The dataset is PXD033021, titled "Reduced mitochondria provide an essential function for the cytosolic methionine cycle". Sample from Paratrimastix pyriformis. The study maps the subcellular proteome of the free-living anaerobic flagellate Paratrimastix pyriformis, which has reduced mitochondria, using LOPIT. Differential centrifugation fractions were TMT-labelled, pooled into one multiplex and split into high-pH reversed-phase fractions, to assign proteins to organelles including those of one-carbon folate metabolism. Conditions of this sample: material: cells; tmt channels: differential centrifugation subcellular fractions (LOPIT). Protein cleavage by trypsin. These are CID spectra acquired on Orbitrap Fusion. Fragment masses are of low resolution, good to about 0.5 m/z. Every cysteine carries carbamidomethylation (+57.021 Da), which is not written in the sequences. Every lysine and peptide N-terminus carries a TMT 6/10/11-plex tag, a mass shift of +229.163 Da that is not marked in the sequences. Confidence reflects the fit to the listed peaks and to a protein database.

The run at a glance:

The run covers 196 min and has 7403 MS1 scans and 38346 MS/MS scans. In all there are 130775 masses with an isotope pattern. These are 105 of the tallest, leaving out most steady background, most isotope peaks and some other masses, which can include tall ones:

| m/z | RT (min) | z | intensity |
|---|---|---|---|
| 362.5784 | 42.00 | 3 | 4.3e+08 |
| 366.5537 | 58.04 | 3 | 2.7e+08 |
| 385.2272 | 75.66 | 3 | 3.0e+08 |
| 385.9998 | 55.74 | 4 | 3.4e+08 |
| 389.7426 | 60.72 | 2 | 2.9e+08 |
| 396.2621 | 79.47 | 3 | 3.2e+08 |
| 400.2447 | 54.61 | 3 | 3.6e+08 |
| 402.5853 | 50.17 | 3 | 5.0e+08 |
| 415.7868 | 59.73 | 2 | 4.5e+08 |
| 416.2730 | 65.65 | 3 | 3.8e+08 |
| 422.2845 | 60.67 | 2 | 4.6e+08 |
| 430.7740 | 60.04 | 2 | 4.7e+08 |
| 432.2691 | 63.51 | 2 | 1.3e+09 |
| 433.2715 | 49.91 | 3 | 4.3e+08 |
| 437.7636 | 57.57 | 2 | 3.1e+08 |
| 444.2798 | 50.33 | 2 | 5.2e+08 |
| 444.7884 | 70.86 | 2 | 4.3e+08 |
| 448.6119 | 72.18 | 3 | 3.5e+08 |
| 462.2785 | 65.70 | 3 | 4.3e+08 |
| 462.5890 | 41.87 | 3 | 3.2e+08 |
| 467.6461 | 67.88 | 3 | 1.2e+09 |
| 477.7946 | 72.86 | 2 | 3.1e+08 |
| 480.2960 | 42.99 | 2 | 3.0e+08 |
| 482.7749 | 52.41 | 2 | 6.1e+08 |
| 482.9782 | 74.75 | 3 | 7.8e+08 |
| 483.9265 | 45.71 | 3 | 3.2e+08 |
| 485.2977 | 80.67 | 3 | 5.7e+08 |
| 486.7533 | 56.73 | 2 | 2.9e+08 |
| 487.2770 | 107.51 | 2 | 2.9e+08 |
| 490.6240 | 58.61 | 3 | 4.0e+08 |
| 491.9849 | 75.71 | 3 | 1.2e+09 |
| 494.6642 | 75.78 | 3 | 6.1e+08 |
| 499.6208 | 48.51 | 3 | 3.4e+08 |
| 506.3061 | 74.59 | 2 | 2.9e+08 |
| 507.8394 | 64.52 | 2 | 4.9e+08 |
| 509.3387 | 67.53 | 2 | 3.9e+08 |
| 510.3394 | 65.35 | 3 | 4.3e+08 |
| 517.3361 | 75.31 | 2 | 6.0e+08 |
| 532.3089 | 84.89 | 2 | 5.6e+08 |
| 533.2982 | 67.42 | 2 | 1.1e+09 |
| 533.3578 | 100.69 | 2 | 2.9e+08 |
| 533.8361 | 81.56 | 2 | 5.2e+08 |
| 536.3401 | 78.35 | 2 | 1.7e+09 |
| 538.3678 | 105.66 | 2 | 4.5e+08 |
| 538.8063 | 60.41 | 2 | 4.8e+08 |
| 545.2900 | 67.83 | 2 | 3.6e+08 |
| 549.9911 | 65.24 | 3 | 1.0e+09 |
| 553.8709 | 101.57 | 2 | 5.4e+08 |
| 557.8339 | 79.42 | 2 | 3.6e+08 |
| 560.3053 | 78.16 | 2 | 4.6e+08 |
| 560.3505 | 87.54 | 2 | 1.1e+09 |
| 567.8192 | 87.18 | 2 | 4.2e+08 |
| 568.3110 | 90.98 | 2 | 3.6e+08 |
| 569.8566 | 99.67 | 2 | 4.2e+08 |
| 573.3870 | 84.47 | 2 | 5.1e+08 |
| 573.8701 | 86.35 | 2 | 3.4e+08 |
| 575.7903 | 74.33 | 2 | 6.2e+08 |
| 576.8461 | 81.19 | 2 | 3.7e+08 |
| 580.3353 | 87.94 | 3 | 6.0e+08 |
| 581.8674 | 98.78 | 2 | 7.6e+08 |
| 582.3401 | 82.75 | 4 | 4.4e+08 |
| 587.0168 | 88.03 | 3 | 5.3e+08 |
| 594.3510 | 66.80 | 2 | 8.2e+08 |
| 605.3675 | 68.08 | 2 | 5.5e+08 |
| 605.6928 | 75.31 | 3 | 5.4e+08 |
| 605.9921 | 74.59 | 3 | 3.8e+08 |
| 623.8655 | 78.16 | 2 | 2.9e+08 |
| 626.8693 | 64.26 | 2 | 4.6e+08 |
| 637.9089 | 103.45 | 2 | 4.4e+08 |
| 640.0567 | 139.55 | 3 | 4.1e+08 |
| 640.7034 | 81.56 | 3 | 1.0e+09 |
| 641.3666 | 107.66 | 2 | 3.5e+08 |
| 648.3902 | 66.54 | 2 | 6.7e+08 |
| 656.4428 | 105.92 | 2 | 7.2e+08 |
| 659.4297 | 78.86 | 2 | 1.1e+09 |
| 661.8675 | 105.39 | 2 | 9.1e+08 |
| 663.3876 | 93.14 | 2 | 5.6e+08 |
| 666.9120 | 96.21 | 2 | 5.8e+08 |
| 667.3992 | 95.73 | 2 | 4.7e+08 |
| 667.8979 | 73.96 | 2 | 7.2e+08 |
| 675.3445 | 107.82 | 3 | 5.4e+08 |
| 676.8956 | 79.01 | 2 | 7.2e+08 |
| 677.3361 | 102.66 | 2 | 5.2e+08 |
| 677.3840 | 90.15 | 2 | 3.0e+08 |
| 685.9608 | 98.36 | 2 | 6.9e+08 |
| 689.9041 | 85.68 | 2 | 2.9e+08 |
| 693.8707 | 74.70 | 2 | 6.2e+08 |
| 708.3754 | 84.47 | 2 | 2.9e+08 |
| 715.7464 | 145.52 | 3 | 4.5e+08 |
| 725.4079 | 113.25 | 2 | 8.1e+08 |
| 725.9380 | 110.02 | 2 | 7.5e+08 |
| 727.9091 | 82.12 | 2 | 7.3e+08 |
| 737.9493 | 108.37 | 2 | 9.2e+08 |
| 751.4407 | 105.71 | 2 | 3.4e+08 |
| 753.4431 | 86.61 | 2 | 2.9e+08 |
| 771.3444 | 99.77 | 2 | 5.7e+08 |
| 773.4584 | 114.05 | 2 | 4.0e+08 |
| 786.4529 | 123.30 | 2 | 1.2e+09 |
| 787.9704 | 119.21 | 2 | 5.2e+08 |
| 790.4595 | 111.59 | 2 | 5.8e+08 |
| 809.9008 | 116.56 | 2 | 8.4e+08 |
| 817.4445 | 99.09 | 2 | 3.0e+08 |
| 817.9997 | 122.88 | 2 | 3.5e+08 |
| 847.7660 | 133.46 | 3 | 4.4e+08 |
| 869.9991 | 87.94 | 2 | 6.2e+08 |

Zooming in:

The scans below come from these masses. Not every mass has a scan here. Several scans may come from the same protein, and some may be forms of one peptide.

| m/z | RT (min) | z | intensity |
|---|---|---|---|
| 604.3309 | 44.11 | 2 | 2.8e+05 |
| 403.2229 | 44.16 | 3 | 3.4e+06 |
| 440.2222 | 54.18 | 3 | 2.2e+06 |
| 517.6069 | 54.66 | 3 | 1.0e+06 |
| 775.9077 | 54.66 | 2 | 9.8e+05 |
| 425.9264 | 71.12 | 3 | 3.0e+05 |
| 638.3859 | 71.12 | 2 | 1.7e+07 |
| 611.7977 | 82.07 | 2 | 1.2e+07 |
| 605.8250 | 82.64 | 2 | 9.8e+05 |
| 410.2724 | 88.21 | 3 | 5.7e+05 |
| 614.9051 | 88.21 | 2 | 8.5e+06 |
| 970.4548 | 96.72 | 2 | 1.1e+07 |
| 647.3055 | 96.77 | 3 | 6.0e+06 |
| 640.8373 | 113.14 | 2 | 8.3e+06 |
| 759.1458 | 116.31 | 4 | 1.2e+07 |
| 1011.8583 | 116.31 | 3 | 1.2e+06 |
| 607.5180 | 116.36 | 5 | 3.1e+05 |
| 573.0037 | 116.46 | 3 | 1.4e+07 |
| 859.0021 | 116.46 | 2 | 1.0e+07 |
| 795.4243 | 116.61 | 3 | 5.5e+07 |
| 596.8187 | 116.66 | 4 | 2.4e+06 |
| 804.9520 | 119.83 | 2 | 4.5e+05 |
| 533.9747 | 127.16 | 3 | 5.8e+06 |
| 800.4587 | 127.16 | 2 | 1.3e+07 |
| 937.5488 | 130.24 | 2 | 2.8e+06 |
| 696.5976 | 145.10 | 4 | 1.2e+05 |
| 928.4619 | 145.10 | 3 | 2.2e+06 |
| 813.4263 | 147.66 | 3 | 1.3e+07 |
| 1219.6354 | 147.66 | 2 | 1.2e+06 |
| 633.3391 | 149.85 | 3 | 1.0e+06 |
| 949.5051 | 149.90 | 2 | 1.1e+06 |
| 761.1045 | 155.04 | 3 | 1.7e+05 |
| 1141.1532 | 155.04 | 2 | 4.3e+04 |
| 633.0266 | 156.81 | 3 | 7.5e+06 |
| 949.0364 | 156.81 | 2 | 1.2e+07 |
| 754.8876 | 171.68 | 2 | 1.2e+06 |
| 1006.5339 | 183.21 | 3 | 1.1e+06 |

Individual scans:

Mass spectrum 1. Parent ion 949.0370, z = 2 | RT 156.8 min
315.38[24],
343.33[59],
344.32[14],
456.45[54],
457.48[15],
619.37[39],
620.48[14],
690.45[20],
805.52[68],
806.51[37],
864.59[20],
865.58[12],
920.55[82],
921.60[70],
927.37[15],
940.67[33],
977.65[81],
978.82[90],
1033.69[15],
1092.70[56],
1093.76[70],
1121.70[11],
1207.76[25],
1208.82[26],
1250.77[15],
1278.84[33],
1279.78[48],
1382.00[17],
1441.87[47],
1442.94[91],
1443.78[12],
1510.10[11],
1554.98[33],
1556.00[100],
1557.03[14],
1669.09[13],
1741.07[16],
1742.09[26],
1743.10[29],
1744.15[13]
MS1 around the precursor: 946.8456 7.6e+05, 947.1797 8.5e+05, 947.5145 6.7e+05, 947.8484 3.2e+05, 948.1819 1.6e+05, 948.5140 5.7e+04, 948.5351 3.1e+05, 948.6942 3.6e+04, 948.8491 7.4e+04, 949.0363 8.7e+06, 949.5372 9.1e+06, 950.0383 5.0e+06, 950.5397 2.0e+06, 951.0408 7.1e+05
Putative IDs: {"IIYADDLSFLQTLR": 0.99}
Peaks accounted for: a(1) = 315.38 | b(1) = 343.33 | b(2) = 456.45 | b(2)+i = 457.48 | b(3) = 619.37 | b(3)+i = 620.48 | b(4) = 690.45 | b(5) = 805.52 | b(5)+i = 806.51 | y(7) = 864.59 | y(7)+i = 865.58 | b(6) = 920.55 | y(8) = 977.65 | b(7) = 1033.69 | y(9) = 1092.70 | y(10) = 1207.76 | b(9)-NH3 = 1250.77 | y(11) = 1278.84 | y(12) = 1441.87 | y(13) = 1554.98

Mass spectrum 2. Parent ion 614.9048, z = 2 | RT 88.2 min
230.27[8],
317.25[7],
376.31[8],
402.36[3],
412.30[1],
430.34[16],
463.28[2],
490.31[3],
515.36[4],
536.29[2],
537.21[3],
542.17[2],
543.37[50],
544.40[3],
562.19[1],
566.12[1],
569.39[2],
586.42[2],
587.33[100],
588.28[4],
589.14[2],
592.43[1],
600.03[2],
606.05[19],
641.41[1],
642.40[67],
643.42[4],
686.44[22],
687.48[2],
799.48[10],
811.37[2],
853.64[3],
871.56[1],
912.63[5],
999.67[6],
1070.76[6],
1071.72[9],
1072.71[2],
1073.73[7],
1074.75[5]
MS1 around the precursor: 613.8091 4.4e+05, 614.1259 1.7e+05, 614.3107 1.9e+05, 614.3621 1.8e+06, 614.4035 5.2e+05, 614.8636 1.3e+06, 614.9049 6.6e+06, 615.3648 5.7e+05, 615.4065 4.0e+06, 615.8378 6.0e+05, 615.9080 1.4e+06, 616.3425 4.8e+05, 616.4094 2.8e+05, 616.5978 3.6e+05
Putative IDs: {"SLLVPNK": 0.99}
Peaks accounted for: b(1) = 317.25 | y(1) = 376.31 | a(2) = 402.36 | b(2)-H2O = 412.30 | b(2) = 430.34 | y(2) = 490.31 | a(3) = 515.36 | b(3) = 543.37 | b(3)+i = 544.40 | y(3)-H2O = 569.39 | y(3) = 587.33 | y(3)+i = 588.28 | precursor-H2O^2 = 606.05 | b(4) = 642.40 | b(4)+i = 643.42 | y(4) = 686.44 | y(4)+i = 687.48 | y(5) = 799.48 | b(6) = 853.64 | y(6) = 912.63

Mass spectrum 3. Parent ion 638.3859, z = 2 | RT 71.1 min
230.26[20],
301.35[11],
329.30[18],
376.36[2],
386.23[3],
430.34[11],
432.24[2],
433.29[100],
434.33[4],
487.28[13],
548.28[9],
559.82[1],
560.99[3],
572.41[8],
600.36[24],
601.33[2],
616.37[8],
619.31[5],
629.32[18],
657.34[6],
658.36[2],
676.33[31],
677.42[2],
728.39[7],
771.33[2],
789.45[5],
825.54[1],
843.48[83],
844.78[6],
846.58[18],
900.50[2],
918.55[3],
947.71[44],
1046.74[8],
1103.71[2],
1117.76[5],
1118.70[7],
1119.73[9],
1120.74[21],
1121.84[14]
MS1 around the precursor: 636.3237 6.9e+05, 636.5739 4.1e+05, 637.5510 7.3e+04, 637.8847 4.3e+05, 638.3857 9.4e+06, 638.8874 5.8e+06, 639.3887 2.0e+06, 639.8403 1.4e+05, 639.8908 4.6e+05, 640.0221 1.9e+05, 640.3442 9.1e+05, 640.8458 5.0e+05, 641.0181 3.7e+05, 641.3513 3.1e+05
Putative IDs: {"VTGIGADGK": 0.99}
Peaks accounted for: a(1) or y(4)-H2O^2 = 301.35 | b(1) = 329.30 | y(1) = 376.36 | y(6)-H2O^2 = 386.23 | b(2) = 430.34 | y(2) = 433.29 | y(2)+i = 434.33 | b(3) = 487.28 | y(3) = 548.28 | a(4) = 572.41 | b(4) = 600.36 | y(4) = 619.31 | precursor-H2O^2 = 629.32 | b(5) = 657.34 | y(5) = 676.33 | y(5)+i = 677.42 | b(6) = 728.39 | y(6)-H2O = 771.33 | y(6) = 789.45 | b(7)-H2O = 825.54 | b(7) = 843.48 | y(7) = 846.58 | b(8) = 900.50 | y(8) = 947.71

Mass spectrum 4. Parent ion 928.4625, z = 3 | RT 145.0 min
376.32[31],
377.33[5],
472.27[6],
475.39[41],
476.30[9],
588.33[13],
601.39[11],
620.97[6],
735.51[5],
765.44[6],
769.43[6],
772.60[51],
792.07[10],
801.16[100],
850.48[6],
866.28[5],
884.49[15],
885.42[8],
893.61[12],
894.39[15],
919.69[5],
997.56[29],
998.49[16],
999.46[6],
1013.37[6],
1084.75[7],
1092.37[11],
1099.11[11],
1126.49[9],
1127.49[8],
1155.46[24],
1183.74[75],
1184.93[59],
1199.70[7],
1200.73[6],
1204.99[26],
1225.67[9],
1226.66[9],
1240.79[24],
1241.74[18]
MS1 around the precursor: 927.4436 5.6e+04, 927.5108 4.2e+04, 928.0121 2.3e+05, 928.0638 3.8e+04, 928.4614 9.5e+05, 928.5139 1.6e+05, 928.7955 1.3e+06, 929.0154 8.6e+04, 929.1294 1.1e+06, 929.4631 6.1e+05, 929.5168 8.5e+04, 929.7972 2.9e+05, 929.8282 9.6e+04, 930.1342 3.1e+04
Putative IDs: {"LEEPADLWGPSCDSM[+15.9949]DFIVK": 0.99}
Peaks accounted for: y(1) = 376.32 | y(1)+i = 377.33 | b(2) = 472.27 | y(2) = 475.39 | y(2)+i = 476.30 | y(3) = 588.33 | b(3) = 601.39 | b(9)^2 = 620.97 | y(4) = 735.51 | b(5) = 769.43 | y(11)^2 = 772.60 | y(12)-H2O^2 = 792.07 | y(12)^2 = 801.16 | b(6) = 884.49 | b(6)+i = 885.42 | y(13)^2 or b(14)^2 = 894.39 | y(6) or b(7) = 997.56 | y(7) = 1084.75 | y(17)^2 = 1092.37 | b(18)^2 = 1155.46 | b(8) = 1183.74 | b(8)+i = 1184.93 | y(8) = 1199.70 | y(8)+i = 1200.73 | b(19)^2 = 1204.99 | b(9) = 1240.79 | b(9)+i = 1241.74

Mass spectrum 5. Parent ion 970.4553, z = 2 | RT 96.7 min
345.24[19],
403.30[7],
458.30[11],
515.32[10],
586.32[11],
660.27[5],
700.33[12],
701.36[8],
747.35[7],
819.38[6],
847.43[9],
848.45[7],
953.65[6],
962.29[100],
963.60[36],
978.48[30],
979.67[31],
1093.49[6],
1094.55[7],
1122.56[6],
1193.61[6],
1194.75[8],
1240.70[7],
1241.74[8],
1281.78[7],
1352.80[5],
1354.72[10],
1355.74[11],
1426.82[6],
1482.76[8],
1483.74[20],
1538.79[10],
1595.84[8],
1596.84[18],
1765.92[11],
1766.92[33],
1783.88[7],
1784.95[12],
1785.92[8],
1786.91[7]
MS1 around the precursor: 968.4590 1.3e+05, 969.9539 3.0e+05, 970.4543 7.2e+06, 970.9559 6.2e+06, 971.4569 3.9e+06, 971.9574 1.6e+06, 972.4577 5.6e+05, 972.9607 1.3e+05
Putative IDs: {"DLGANFDCASAGEIDR": 0.99}
Peaks accounted for: b(1) = 345.24 | y(3) = 403.30 | b(2) = 458.30 | b(3) = 515.32 | b(4) = 586.32 | y(6) = 660.27 | b(5) = 700.33 | y(7) = 747.35 | a(6) = 819.38 | b(6) = 847.43 | y(9) = 978.48 | y(10) = 1093.49 | a(8) = 1094.55 | b(8) = 1122.56 | b(9) = 1193.61 | y(11) = 1240.70 | y(12) = 1354.72 | y(14) = 1482.76 | y(15) = 1595.84 | b(15) = 1765.92

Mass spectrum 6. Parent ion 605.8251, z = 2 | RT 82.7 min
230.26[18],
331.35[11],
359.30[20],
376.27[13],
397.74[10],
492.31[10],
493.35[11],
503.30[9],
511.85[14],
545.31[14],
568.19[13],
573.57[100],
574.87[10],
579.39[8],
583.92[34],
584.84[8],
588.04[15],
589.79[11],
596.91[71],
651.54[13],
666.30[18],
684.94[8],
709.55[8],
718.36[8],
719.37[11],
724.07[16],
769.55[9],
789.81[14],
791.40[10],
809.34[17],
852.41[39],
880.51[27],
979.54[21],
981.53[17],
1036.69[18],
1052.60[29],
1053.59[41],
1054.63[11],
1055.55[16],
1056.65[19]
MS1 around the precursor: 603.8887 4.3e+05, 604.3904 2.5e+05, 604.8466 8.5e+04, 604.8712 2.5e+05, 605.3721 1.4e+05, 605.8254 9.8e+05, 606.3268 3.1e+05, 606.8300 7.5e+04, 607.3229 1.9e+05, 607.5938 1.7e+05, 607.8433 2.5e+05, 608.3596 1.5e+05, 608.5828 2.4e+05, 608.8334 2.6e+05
Putative IDs: {"EWYTAVGR": 0.99}
Peaks accounted for: y(3) or a(1) = 331.35 | b(1) = 359.30 | y(5) = 503.30 | b(2) = 545.31 | precursor-H2O^2 = 596.91 | y(6) = 666.30 | b(4)-H2O = 791.40 | b(4) = 809.34 | y(7) = 852.41 | b(5) = 880.51 | b(6) = 979.54 | b(7) = 1036.69

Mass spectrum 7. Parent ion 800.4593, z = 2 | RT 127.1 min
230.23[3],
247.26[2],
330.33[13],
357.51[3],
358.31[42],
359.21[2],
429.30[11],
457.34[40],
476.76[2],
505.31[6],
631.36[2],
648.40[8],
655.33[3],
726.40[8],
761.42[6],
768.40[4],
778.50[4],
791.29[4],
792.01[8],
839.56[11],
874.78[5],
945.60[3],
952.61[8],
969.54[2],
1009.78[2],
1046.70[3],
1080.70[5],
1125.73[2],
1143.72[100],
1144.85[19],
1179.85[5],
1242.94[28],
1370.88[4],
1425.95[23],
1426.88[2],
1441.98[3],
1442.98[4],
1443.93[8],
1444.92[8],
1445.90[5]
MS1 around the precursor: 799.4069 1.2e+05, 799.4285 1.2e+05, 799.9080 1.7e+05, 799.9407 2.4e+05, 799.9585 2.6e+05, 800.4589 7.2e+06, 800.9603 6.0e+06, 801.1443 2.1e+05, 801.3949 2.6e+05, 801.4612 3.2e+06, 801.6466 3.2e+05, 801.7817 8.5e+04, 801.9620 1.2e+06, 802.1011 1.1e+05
Putative IDs: {"QVPTALIGAVMDR": 0.99}
Peaks accounted for: a(1) = 330.33 | b(1) = 358.31 | b(1)+i = 359.21 | a(2) = 429.30 | b(2) = 457.34 | y(6)-NH3 = 631.36 | y(6) = 648.40 | b(4) = 655.33 | b(5) = 726.40 | y(7) = 761.42 | b(6) = 839.56 | y(9) = 945.60 | b(7) = 952.61 | b(8) = 1009.78 | y(10) = 1046.70 | b(9) = 1080.70 | y(11)-H2O = 1125.73 | y(11) = 1143.72 | y(11)+i = 1144.85 | b(10) = 1179.85 | y(12) = 1242.94 | b(12) = 1425.95 | b(12)+i = 1426.88

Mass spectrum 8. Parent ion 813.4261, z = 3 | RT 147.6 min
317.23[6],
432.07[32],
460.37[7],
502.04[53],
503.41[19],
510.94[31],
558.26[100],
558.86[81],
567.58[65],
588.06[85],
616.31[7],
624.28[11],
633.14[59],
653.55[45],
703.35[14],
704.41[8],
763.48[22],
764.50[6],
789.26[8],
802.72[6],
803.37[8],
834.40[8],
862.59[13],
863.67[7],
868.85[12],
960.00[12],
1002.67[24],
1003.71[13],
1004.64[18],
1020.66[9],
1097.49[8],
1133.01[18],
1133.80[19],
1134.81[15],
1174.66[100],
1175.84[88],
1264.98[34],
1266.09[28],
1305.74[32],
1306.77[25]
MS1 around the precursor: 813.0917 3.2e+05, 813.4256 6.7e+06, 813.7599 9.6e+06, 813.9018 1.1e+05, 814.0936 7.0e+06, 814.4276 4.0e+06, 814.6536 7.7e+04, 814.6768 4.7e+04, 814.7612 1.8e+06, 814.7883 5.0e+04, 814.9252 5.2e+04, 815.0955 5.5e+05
Putative IDs: {"VYTGLVGTLMPNEMSIADAAR": 0.99}
Peaks accounted for: y(3) = 317.23 | y(4) or b(6)^2 = 432.07 | b(7)^2 = 460.37 | y(5) = 503.41 | b(8)^2 = 510.94 | b(9)^2 = 567.58 | y(11)^2 = 588.06 | y(6) = 616.31 | b(10)-H2O^2 = 624.28 | b(10)^2 = 633.14 | y(12)^2 = 653.55 | y(7) = 703.35 | y(7)+i = 704.41 | b(5) = 763.48 | b(5)+i = 764.50 | y(15)^2 = 789.26 | b(13)^2 = 803.37 | y(8) = 834.40 | b(6) = 862.59 | b(6)+i = 863.67 | b(14)^2 = 868.85 | b(16)-H2O^2 or b(16)-NH3^2 = 960.00 | b(8)-H2O = 1002.67 | b(8)-H2O+i = 1003.71 | b(8) = 1020.66 | b(19)^2 = 1097.49 | b(20)^2 = 1133.01 | b(9) = 1133.80 | b(9)+i = 1134.81 | y(11) = 1174.66 | y(11)+i = 1175.84 | b(10) = 1264.98 | b(10)+i = 1266.09 | y(12) = 1305.74 | y(12)+i = 1306.77

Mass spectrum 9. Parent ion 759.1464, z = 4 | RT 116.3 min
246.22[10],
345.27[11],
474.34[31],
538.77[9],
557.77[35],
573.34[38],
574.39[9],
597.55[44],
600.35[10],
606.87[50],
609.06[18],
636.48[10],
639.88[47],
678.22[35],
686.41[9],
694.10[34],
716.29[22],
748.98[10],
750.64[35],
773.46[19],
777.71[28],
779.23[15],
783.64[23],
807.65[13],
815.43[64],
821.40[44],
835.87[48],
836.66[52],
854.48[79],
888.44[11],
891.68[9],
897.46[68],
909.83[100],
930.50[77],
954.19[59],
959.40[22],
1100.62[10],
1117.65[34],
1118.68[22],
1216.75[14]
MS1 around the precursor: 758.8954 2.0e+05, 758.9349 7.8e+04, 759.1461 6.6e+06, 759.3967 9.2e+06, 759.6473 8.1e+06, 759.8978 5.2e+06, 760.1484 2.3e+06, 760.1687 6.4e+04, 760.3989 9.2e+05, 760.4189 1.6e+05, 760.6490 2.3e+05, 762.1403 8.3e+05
Putative IDs: {"ELGHAHANVLDIGGGFVDNDSIVEVAR": 0.99}
Peaks accounted for: y(2) = 246.22 | y(3) = 345.27 | y(4) = 474.34 | b(14)^3 = 538.77 | b(15)^3 = 557.77 | y(5) = 573.34 | y(5)+i = 574.39 | b(16)^3 = 606.87 | y(11)^2 = 609.06 | b(10)^2 = 636.48 | b(17)^3 = 639.88 | b(18)^3 = 678.22 | y(6) = 686.41 | b(11)^2 = 694.10 | b(19)^3 = 716.29 | b(12)^2 = 750.64 | y(7) = 773.46 | b(13)^2 = 779.23 | b(21)^3 = 783.64 | b(14)^2 = 807.65 | b(22)^3 = 821.40 | b(15)^2 or y(24)^3 = 835.87 | b(23)^3 = 854.48 | y(8) = 888.44 | b(24)^3 = 897.46 | b(16)^2 = 909.83 | b(25)^3 = 930.50 | b(26)^3 = 954.19 | b(17)^2 = 959.40 | y(10)-NH3 = 1100.62 | y(10) = 1117.65 | y(10)+i = 1118.68 | y(11) = 1216.75

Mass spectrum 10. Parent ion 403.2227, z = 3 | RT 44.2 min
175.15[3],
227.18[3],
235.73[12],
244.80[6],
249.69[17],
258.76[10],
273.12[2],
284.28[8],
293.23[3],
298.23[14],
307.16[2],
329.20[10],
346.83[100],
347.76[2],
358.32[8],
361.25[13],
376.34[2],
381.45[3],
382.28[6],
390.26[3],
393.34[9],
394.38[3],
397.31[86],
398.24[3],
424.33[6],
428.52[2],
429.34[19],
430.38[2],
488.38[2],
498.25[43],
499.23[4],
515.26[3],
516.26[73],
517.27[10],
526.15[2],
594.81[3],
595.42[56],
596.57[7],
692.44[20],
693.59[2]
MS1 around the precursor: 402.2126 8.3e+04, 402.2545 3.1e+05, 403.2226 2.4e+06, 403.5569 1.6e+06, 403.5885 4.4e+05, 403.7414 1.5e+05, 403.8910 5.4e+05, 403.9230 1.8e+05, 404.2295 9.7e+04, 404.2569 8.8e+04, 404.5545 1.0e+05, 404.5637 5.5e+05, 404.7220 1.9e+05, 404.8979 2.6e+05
Putative IDs: {"QASPPHWR": 0.99}
Peaks accounted for: y(1) = 175.15 | y(3)^2 = 249.69 | b(3)^2 = 258.76 | y(7)^3 = 284.28 | y(4)^2 or b(4)-H2O^2 = 298.23 | y(5)^2 = 346.83 | b(1) = 358.32 | y(2) = 361.25 | y(6)^2 = 390.26 | precursor-H2O^3 = 397.31 | b(6)^2 = 424.33 | b(2) = 429.34 | b(2)+i = 430.38 | a(3) = 488.38 | y(3) = 498.25 | y(3)+i = 499.23 | b(3) = 516.26 | y(4) = 595.42 | y(4)+i = 596.57 | y(5) = 692.44 | y(5)+i = 693.59

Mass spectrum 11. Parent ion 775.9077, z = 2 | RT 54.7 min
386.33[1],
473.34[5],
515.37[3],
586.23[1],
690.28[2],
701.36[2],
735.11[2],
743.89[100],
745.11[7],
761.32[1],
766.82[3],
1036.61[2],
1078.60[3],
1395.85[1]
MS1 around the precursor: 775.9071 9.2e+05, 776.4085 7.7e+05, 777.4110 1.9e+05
Putative IDs: {"GVEAGM[+15.9949]AGCPK": 0.90}
Peaks accounted for: b(2) = 386.33 | y(2) = 473.34 | b(3) = 515.37 | y(4) = 690.28 | precursor-H2O^2 = 766.82 | b(9) = 1078.60

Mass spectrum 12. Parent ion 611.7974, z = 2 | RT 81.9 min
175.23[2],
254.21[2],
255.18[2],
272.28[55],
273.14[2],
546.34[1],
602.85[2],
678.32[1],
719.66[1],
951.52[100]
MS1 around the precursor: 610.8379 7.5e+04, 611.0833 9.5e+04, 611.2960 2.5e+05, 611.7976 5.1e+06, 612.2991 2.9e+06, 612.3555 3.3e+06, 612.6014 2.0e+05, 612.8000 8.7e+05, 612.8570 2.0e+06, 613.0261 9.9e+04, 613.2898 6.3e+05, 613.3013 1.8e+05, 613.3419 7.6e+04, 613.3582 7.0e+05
Putative IDs: {"YCWPDPR": 0.65}
Peaks accounted for: y(1) = 175.23 | y(2)-H2O = 254.21 | y(2) = 272.28 | b(5) = 951.52

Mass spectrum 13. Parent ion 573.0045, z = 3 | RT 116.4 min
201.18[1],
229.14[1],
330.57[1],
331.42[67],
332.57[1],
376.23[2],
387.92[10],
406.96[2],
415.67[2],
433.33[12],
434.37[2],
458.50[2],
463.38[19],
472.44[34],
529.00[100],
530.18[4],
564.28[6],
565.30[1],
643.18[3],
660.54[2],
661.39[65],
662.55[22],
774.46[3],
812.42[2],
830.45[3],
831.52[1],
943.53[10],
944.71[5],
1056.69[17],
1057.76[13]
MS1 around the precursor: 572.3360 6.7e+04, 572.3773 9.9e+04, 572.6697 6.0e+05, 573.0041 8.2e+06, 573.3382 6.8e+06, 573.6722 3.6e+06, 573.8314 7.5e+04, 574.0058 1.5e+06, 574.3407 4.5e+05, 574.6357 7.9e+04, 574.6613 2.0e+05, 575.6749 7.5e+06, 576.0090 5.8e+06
Putative IDs: {"QEIETIIPMGK": 0.99}
Peaks accounted for: y(4)^2 = 331.42 | y(1) = 376.23 | y(5)^2 = 387.92 | y(2) = 433.33 | y(2)+i = 434.37 | b(6)-H2O^2 = 463.38 | b(6)^2 = 472.44 | b(7)^2 = 529.00 | y(3) = 564.28 | y(3)+i = 565.30 | y(4) = 661.39 | y(4)+i = 662.55 | y(5) = 774.46 | b(5) = 830.45 | b(5)+i = 831.52 | b(6) = 943.53 | b(6)+i = 944.71 | b(7) = 1056.69 | b(7)+i = 1057.76

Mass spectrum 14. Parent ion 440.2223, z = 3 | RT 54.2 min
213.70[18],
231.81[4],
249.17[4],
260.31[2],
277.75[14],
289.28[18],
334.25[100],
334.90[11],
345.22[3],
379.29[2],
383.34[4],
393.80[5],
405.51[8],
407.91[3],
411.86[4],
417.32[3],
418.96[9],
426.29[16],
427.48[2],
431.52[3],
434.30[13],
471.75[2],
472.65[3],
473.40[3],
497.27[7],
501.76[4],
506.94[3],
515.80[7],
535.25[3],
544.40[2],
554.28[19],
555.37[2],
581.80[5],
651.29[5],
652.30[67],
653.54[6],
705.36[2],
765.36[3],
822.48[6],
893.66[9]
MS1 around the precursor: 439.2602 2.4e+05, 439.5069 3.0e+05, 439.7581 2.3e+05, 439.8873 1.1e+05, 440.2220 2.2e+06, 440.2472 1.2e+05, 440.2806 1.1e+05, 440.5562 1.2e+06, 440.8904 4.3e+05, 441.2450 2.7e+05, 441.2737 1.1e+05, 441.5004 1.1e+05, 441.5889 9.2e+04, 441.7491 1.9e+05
Putative IDs: {"FCDLGAHGGR": 0.99}
Peaks accounted for: y(4)^2 = 213.70 | y(5)^2 = 249.17 | y(6)^2 = 277.75 | y(3) = 289.28 | y(7)^2 = 334.25 | b(5)^2 = 411.86 | y(4) = 426.29 | y(4)+i = 427.48 | precursor-H2O^3 = 434.30 | y(9)^2 = 471.75 | y(5) = 497.27 | b(7)^2 = 515.80 | b(8)-H2O^2 = 535.25 | b(8)^2 = 544.40 | y(6) = 554.28 | y(6)+i = 555.37 | b(3) = 652.30 | b(5) = 822.48 | b(6) = 893.66

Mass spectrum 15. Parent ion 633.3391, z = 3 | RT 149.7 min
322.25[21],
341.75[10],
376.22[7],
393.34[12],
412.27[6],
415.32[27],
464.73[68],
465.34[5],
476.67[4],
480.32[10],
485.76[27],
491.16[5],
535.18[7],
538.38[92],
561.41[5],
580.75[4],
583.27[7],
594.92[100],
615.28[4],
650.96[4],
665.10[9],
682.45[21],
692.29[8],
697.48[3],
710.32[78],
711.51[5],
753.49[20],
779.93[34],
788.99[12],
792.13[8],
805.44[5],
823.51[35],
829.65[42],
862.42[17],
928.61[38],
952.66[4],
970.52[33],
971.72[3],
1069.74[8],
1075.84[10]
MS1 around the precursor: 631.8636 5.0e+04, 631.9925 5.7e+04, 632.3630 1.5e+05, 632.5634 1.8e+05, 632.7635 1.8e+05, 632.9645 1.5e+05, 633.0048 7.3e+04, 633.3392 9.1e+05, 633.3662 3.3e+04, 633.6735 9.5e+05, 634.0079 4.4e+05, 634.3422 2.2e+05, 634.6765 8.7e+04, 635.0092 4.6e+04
Putative IDs: {"PQQVFVFIDDSAFR": 0.99}
Peaks accounted for: y(2) = 322.25 | b(4)^2 = 341.75 | y(3)-NH3 = 376.22 | y(3) = 393.34 | y(7)^2 = 412.27 | b(5)^2 = 415.32 | y(4) = 480.32 | y(8)^2 = 485.76 | b(7)^2 = 538.38 | b(3) = 583.27 | b(8)^2 = 594.92 | b(4) = 682.45 | y(6)-H2O = 692.29 | y(6) = 710.32 | y(6)+i = 711.51 | b(11)^2 = 753.49 | b(12)-H2O^2 = 779.93 | b(12)^2 = 788.99 | y(7)-H2O = 805.44 | y(7) = 823.51 | b(5) = 829.65 | b(13)^2 = 862.42 | b(6) = 928.61 | y(8) = 970.52 | y(8)+i = 971.72 | y(9) = 1069.74 | b(7) = 1075.84

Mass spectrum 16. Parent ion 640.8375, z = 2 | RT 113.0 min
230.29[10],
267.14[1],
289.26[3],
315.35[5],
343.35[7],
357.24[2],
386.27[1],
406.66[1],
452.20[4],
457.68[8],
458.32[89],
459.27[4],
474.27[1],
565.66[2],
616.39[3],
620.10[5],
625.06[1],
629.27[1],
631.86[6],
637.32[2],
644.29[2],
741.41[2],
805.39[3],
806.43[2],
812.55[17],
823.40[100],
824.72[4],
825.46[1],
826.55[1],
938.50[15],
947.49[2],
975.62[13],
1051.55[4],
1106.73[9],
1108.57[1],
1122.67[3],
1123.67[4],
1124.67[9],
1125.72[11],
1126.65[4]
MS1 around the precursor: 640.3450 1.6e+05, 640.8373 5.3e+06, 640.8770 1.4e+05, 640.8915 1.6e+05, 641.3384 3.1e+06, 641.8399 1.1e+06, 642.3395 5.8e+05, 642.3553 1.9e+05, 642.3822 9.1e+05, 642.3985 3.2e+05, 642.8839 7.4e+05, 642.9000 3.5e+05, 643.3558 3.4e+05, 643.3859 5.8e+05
Putative IDs: {"IDWPAYMR": 0.99}
Peaks accounted for: y(2)-NH3 = 289.26 | a(1) = 315.35 | b(1) = 343.35 | y(3)-NH3 = 452.20 | b(2) = 458.32 | b(2)+i = 459.27 | a(3) = 616.39 | precursor-H2O^2 = 631.86 | y(6)-H2O = 805.39 | b(5) = 812.55 | y(6) = 823.40 | y(7) = 938.50 | b(6) = 975.62 | b(7) = 1106.73

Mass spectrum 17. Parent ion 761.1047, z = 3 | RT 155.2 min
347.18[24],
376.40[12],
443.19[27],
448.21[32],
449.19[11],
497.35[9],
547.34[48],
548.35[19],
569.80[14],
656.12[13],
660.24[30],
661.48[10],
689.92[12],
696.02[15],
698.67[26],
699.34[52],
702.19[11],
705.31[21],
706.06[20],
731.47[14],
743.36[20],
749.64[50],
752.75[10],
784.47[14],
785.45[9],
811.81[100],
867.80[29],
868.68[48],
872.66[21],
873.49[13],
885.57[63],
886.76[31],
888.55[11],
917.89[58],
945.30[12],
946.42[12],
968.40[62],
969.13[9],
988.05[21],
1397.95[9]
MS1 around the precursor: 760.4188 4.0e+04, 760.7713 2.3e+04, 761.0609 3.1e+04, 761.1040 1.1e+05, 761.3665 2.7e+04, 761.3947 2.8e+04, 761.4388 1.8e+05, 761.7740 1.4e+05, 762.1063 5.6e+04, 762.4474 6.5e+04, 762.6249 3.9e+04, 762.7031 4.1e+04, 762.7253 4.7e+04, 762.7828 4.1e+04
Putative IDs: {"VTSGPLTPGVDGVIVLVTGDR": 0.90}
Peaks accounted for: y(3) = 347.18 | y(4) = 448.21 | y(4)+i = 449.19 | y(5) = 547.34 | y(5)+i = 548.35 | b(10)^2 = 569.80 | b(12)^2 = 656.12 | y(6) = 660.24 | y(14)-H2O^2 = 689.92 | y(14)^2 = 699.34 | b(13)^2 = 705.31 | y(15)^2 = 749.64 | b(6) = 784.47 | b(15)^2 = 811.81 | y(8) = 872.66 | y(8)+i = 873.49 | b(7) = 885.57 | b(7)+i = 886.76 | b(17)^2 = 917.89 | b(18)^2 = 968.40 | b(19)-H2O^2 or b(19)-NH3^2 = 988.05

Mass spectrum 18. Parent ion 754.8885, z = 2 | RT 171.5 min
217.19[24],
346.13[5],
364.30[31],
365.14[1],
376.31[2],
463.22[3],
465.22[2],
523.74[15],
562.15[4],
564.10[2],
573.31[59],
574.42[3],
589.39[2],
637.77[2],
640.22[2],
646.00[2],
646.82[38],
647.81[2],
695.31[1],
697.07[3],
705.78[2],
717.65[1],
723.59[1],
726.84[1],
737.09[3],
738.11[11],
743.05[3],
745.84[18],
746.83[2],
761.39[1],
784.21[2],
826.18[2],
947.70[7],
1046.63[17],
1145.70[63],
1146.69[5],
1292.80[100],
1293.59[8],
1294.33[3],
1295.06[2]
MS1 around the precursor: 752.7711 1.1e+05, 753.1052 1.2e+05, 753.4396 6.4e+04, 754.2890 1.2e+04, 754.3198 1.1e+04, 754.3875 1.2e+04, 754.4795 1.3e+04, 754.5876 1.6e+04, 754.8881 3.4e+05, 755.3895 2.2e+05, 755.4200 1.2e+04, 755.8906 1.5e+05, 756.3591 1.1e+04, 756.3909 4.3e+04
Putative IDs: {"MEVGDWVVFPT": 0.99}
Peaks accounted for: y(2) = 217.19 | y(3)-H2O = 346.13 | y(3) = 364.30 | y(3)+i = 365.14 | y(4) = 463.22 | b(3) = 589.39 | precursor-H2O^2 = 745.84 | b(6) = 947.70 | b(7) = 1046.63 | b(8) = 1145.70 | b(8)+i = 1146.69 | b(9) = 1292.80

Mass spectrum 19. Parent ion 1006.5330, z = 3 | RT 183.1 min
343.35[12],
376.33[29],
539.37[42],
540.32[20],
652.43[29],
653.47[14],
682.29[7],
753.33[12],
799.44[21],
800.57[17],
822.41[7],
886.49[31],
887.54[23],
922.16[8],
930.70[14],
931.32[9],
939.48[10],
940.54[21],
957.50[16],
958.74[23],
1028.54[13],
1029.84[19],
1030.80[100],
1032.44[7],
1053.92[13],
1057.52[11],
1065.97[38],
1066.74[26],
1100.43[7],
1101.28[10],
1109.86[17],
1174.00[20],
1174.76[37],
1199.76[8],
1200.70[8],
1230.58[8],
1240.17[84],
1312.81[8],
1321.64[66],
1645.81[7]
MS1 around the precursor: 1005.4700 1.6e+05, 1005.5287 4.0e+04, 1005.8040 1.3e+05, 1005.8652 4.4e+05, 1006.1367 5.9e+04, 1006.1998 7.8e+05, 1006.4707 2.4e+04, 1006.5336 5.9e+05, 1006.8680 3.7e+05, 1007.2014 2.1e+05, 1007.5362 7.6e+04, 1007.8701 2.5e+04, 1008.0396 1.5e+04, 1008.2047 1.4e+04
Putative IDs: {"LPLEAWLM[+15.9949]TDDLDTQAASFLYK as its M+2 isotope": 0.95}
Peaks accounted for: b(1) = 343.35 | y(1) = 376.33 | y(2) = 539.37 | y(2)+i = 540.32 | y(3) = 652.43 | y(3)+i = 653.47 | b(4) = 682.29 | b(5) = 753.33 | y(4) = 799.44 | b(12)^2 = 822.41 | y(5) = 886.49 | y(5)+i = 887.54 | b(14)^2 = 930.70 | b(6) = 939.48 | y(6)-NH3 = 940.54 | y(6) = 957.50 | y(7) = 1028.54 | b(16)^2 or y(16)-H2O^2 = 1029.84 | b(17)^2 = 1065.97 | b(19)-H2O^2 or b(19)-NH3^2 = 1174.00 | b(8) = 1199.76 | b(8)+i = 1200.70 | b(20)-H2O^2 or b(20)-NH3^2 = 1230.58

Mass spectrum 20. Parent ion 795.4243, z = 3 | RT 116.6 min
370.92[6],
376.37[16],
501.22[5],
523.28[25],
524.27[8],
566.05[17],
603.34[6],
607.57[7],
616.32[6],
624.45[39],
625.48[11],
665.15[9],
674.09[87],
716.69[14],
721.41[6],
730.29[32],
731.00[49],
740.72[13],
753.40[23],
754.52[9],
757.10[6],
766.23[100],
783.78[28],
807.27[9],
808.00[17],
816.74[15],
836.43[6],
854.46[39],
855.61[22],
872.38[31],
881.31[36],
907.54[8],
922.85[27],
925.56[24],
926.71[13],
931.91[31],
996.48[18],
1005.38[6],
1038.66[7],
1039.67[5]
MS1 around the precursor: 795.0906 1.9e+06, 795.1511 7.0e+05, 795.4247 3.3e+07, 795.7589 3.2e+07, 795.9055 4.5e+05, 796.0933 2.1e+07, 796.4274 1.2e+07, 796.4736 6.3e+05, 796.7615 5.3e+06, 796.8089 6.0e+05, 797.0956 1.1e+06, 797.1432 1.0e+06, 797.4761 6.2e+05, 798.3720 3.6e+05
Putative IDs: {"YPLHFNETDLATETFK": 0.99}
Peaks accounted for: b(4)^2 = 370.92 | y(1) = 376.37 | b(6)^2 = 501.22 | y(2) = 523.28 | y(2)+i = 524.27 | b(7)^2 = 566.05 | b(3) = 603.34 | b(8)^2 = 616.32 | y(3) = 624.45 | y(3)+i = 625.48 | b(9)-H2O^2 or y(15)^3 = 665.15 | b(9)^2 = 674.09 | b(10)-H2O^2 = 721.41 | b(10)^2 = 730.29 | y(4) = 753.40 | y(4)+i = 754.52 | b(11)-H2O^2 = 757.10 | b(11)^2 = 766.23 | b(12)^2 = 816.74 | y(5)-H2O = 836.43 | y(5) = 854.46 | y(5)+i = 855.61 | b(13)^2 = 881.31 | y(6)-H2O = 907.54 | y(6) = 925.56 | y(6)+i = 926.71 | b(14)^2 = 931.91 | b(15)^2 = 1005.38 | y(7) = 1038.66 | y(7)+i = 1039.67

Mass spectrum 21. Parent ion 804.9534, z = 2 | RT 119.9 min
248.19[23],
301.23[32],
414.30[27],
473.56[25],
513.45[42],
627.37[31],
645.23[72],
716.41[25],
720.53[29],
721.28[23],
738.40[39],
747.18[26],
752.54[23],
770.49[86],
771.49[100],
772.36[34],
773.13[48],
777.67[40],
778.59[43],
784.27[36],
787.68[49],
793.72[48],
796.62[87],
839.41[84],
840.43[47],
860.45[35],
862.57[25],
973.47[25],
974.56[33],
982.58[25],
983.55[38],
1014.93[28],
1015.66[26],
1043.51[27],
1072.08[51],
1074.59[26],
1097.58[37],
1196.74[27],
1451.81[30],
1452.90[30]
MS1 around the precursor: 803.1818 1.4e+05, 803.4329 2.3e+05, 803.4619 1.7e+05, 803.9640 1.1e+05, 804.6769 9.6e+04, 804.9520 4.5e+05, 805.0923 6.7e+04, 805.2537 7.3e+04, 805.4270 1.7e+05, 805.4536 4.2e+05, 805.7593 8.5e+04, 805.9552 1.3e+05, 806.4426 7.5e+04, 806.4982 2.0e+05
Putative IDs: {"ALVNPDYALFTR": 0.40}
Peaks accounted for: b(1) = 301.23 | b(2) = 414.30 | b(3) = 513.45 | b(4) = 627.37 | y(6)-H2O = 752.54 | y(6) = 770.49 | b(6) = 839.41 | b(6)+i = 840.43 | y(8) = 982.58

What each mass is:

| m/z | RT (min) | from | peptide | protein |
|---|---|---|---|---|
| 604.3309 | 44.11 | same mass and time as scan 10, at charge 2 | QASPPHWR | RING-type domain-containing protein (A0ABQ8UFE7) |
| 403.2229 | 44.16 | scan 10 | QASPPHWR | RING-type domain-containing protein (A0ABQ8UFE7) |
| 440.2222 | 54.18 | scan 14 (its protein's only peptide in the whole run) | FCDLGAHGGR | Uncharacterized protein (A0ABQ8U8V7) (rests on one peptide) |
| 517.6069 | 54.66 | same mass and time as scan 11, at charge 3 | GVEAGM[+15.9949]AGCPK | ornithine decarboxylase (A0ABQ8UPN6) |
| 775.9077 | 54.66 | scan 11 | GVEAGM[+15.9949]AGCPK | ornithine decarboxylase (A0ABQ8UPN6) |
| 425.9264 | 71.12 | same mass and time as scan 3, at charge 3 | VTGIGADGK | RING-type domain-containing protein (A0ABQ8UFE7) |
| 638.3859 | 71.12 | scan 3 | VTGIGADGK | RING-type domain-containing protein (A0ABQ8UFE7) |
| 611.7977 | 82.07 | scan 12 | YCWPDPR (uncertain) | RING-type domain-containing protein (A0ABQ8UFE7), if the peptide is right |
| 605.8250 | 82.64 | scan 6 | EWYTAVGR | E3 ubiquitin-protein ligase HACE1 (A0ABQ8UX17) |
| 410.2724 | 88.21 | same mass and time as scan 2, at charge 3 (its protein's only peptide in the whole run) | SLLVPNK | Vacuolar protein sorting-associated protein 29 (A0ABQ8URZ9) (rests on one peptide) |
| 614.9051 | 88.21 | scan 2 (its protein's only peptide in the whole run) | SLLVPNK | Vacuolar protein sorting-associated protein 29 (A0ABQ8URZ9) (rests on one peptide) |
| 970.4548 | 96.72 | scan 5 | DLGANFDCASAGEIDR | ornithine decarboxylase (A0ABQ8UPN6) |
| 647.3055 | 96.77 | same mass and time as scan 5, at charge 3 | DLGANFDCASAGEIDR | ornithine decarboxylase (A0ABQ8UPN6) |
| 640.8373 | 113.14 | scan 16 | IDWPAYMR | RING-type domain-containing protein (A0ABQ8UFE7) |
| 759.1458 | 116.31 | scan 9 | ELGHAHANVLDIGGGFVDNDSIVEVAR | ornithine decarboxylase (A0ABQ8UPN6) |
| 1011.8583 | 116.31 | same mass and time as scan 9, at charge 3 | ELGHAHANVLDIGGGFVDNDSIVEVAR | ornithine decarboxylase (A0ABQ8UPN6) |
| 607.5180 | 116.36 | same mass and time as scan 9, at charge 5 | ELGHAHANVLDIGGGFVDNDSIVEVAR | ornithine decarboxylase (A0ABQ8UPN6) |
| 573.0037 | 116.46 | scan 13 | QEIETIIPMGK | ornithine decarboxylase (A0ABQ8UPN6) |
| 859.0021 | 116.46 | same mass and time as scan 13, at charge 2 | QEIETIIPMGK | ornithine decarboxylase (A0ABQ8UPN6) |
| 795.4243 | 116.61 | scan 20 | YPLHFNETDLATETFK | RING-type domain-containing protein (A0ABQ8UFE7) |
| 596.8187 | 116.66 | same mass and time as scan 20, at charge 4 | YPLHFNETDLATETFK | RING-type domain-containing protein (A0ABQ8UFE7) |
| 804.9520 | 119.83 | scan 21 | ALVNPDYALFTR (only a guess) | E3 ubiquitin-protein ligase HACE1 (A0ABQ8UX17), if the peptide is right |
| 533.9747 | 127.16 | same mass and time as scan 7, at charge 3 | QVPTALIGAVMDR | RING-type domain-containing protein (A0ABQ8UFE7) |
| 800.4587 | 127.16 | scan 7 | QVPTALIGAVMDR | RING-type domain-containing protein (A0ABQ8UFE7) |
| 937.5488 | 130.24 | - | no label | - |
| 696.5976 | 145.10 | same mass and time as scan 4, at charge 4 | LEEPADLWGPSCDSM[+15.9949]DFIVK | ornithine decarboxylase (A0ABQ8UPN6) |
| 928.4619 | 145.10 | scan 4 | LEEPADLWGPSCDSM[+15.9949]DFIVK | ornithine decarboxylase (A0ABQ8UPN6) |
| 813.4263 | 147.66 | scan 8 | VYTGLVGTLMPNEMSIADAAR | RING-type domain-containing protein (A0ABQ8UFE7) |
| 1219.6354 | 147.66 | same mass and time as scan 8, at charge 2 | VYTGLVGTLMPNEMSIADAAR | RING-type domain-containing protein (A0ABQ8UFE7) |
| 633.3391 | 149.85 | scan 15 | PQQVFVFIDDSAFR | RING-type domain-containing protein (A0ABQ8UFE7) |
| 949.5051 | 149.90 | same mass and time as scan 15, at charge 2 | PQQVFVFIDDSAFR | RING-type domain-containing protein (A0ABQ8UFE7) |
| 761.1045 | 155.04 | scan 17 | VTSGPLTPGVDGVIVLVTGDR | RING-type domain-containing protein (A0ABQ8UFE7) |
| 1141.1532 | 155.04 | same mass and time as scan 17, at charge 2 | VTSGPLTPGVDGVIVLVTGDR | RING-type domain-containing protein (A0ABQ8UFE7) |
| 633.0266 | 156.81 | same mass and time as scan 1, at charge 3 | IIYADDLSFLQTLR | ornithine decarboxylase (A0ABQ8UPN6) |
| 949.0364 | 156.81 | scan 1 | IIYADDLSFLQTLR | ornithine decarboxylase (A0ABQ8UPN6) |
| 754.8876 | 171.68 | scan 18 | MEVGDWVVFPT | ornithine decarboxylase (A0ABQ8UPN6) |
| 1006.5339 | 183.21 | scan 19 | LPLEAWLM[+15.9949]TDDLDTQAASFLYK as its M+2 isotope | RING-type domain-containing protein (A0ABQ8UFE7) |

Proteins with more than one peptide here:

- Scans 1, 4, 5, 9, 11, 13 and 18: 7 peptides of ornithine decarboxylase (PAPYR_3716, A0ABQ8UPN6). These scans cover residues 79-94, 221-258, 311-321, 327-346, 353-363 and 383-396 of its 400 residues.
- Scans 3, 7, 8, 10, 15, 16, 17, 19 and 20: 9 peptides of RING-type domain-containing protein (PAPYR_6404, A0ABQ8UFE7). These scans cover residues 33-46, 114-129, 131-151, 399-411, 483-490, 514-535, 586-593, 611-619 and 735-755 of its 848 residues. Scan 12 may belong here too.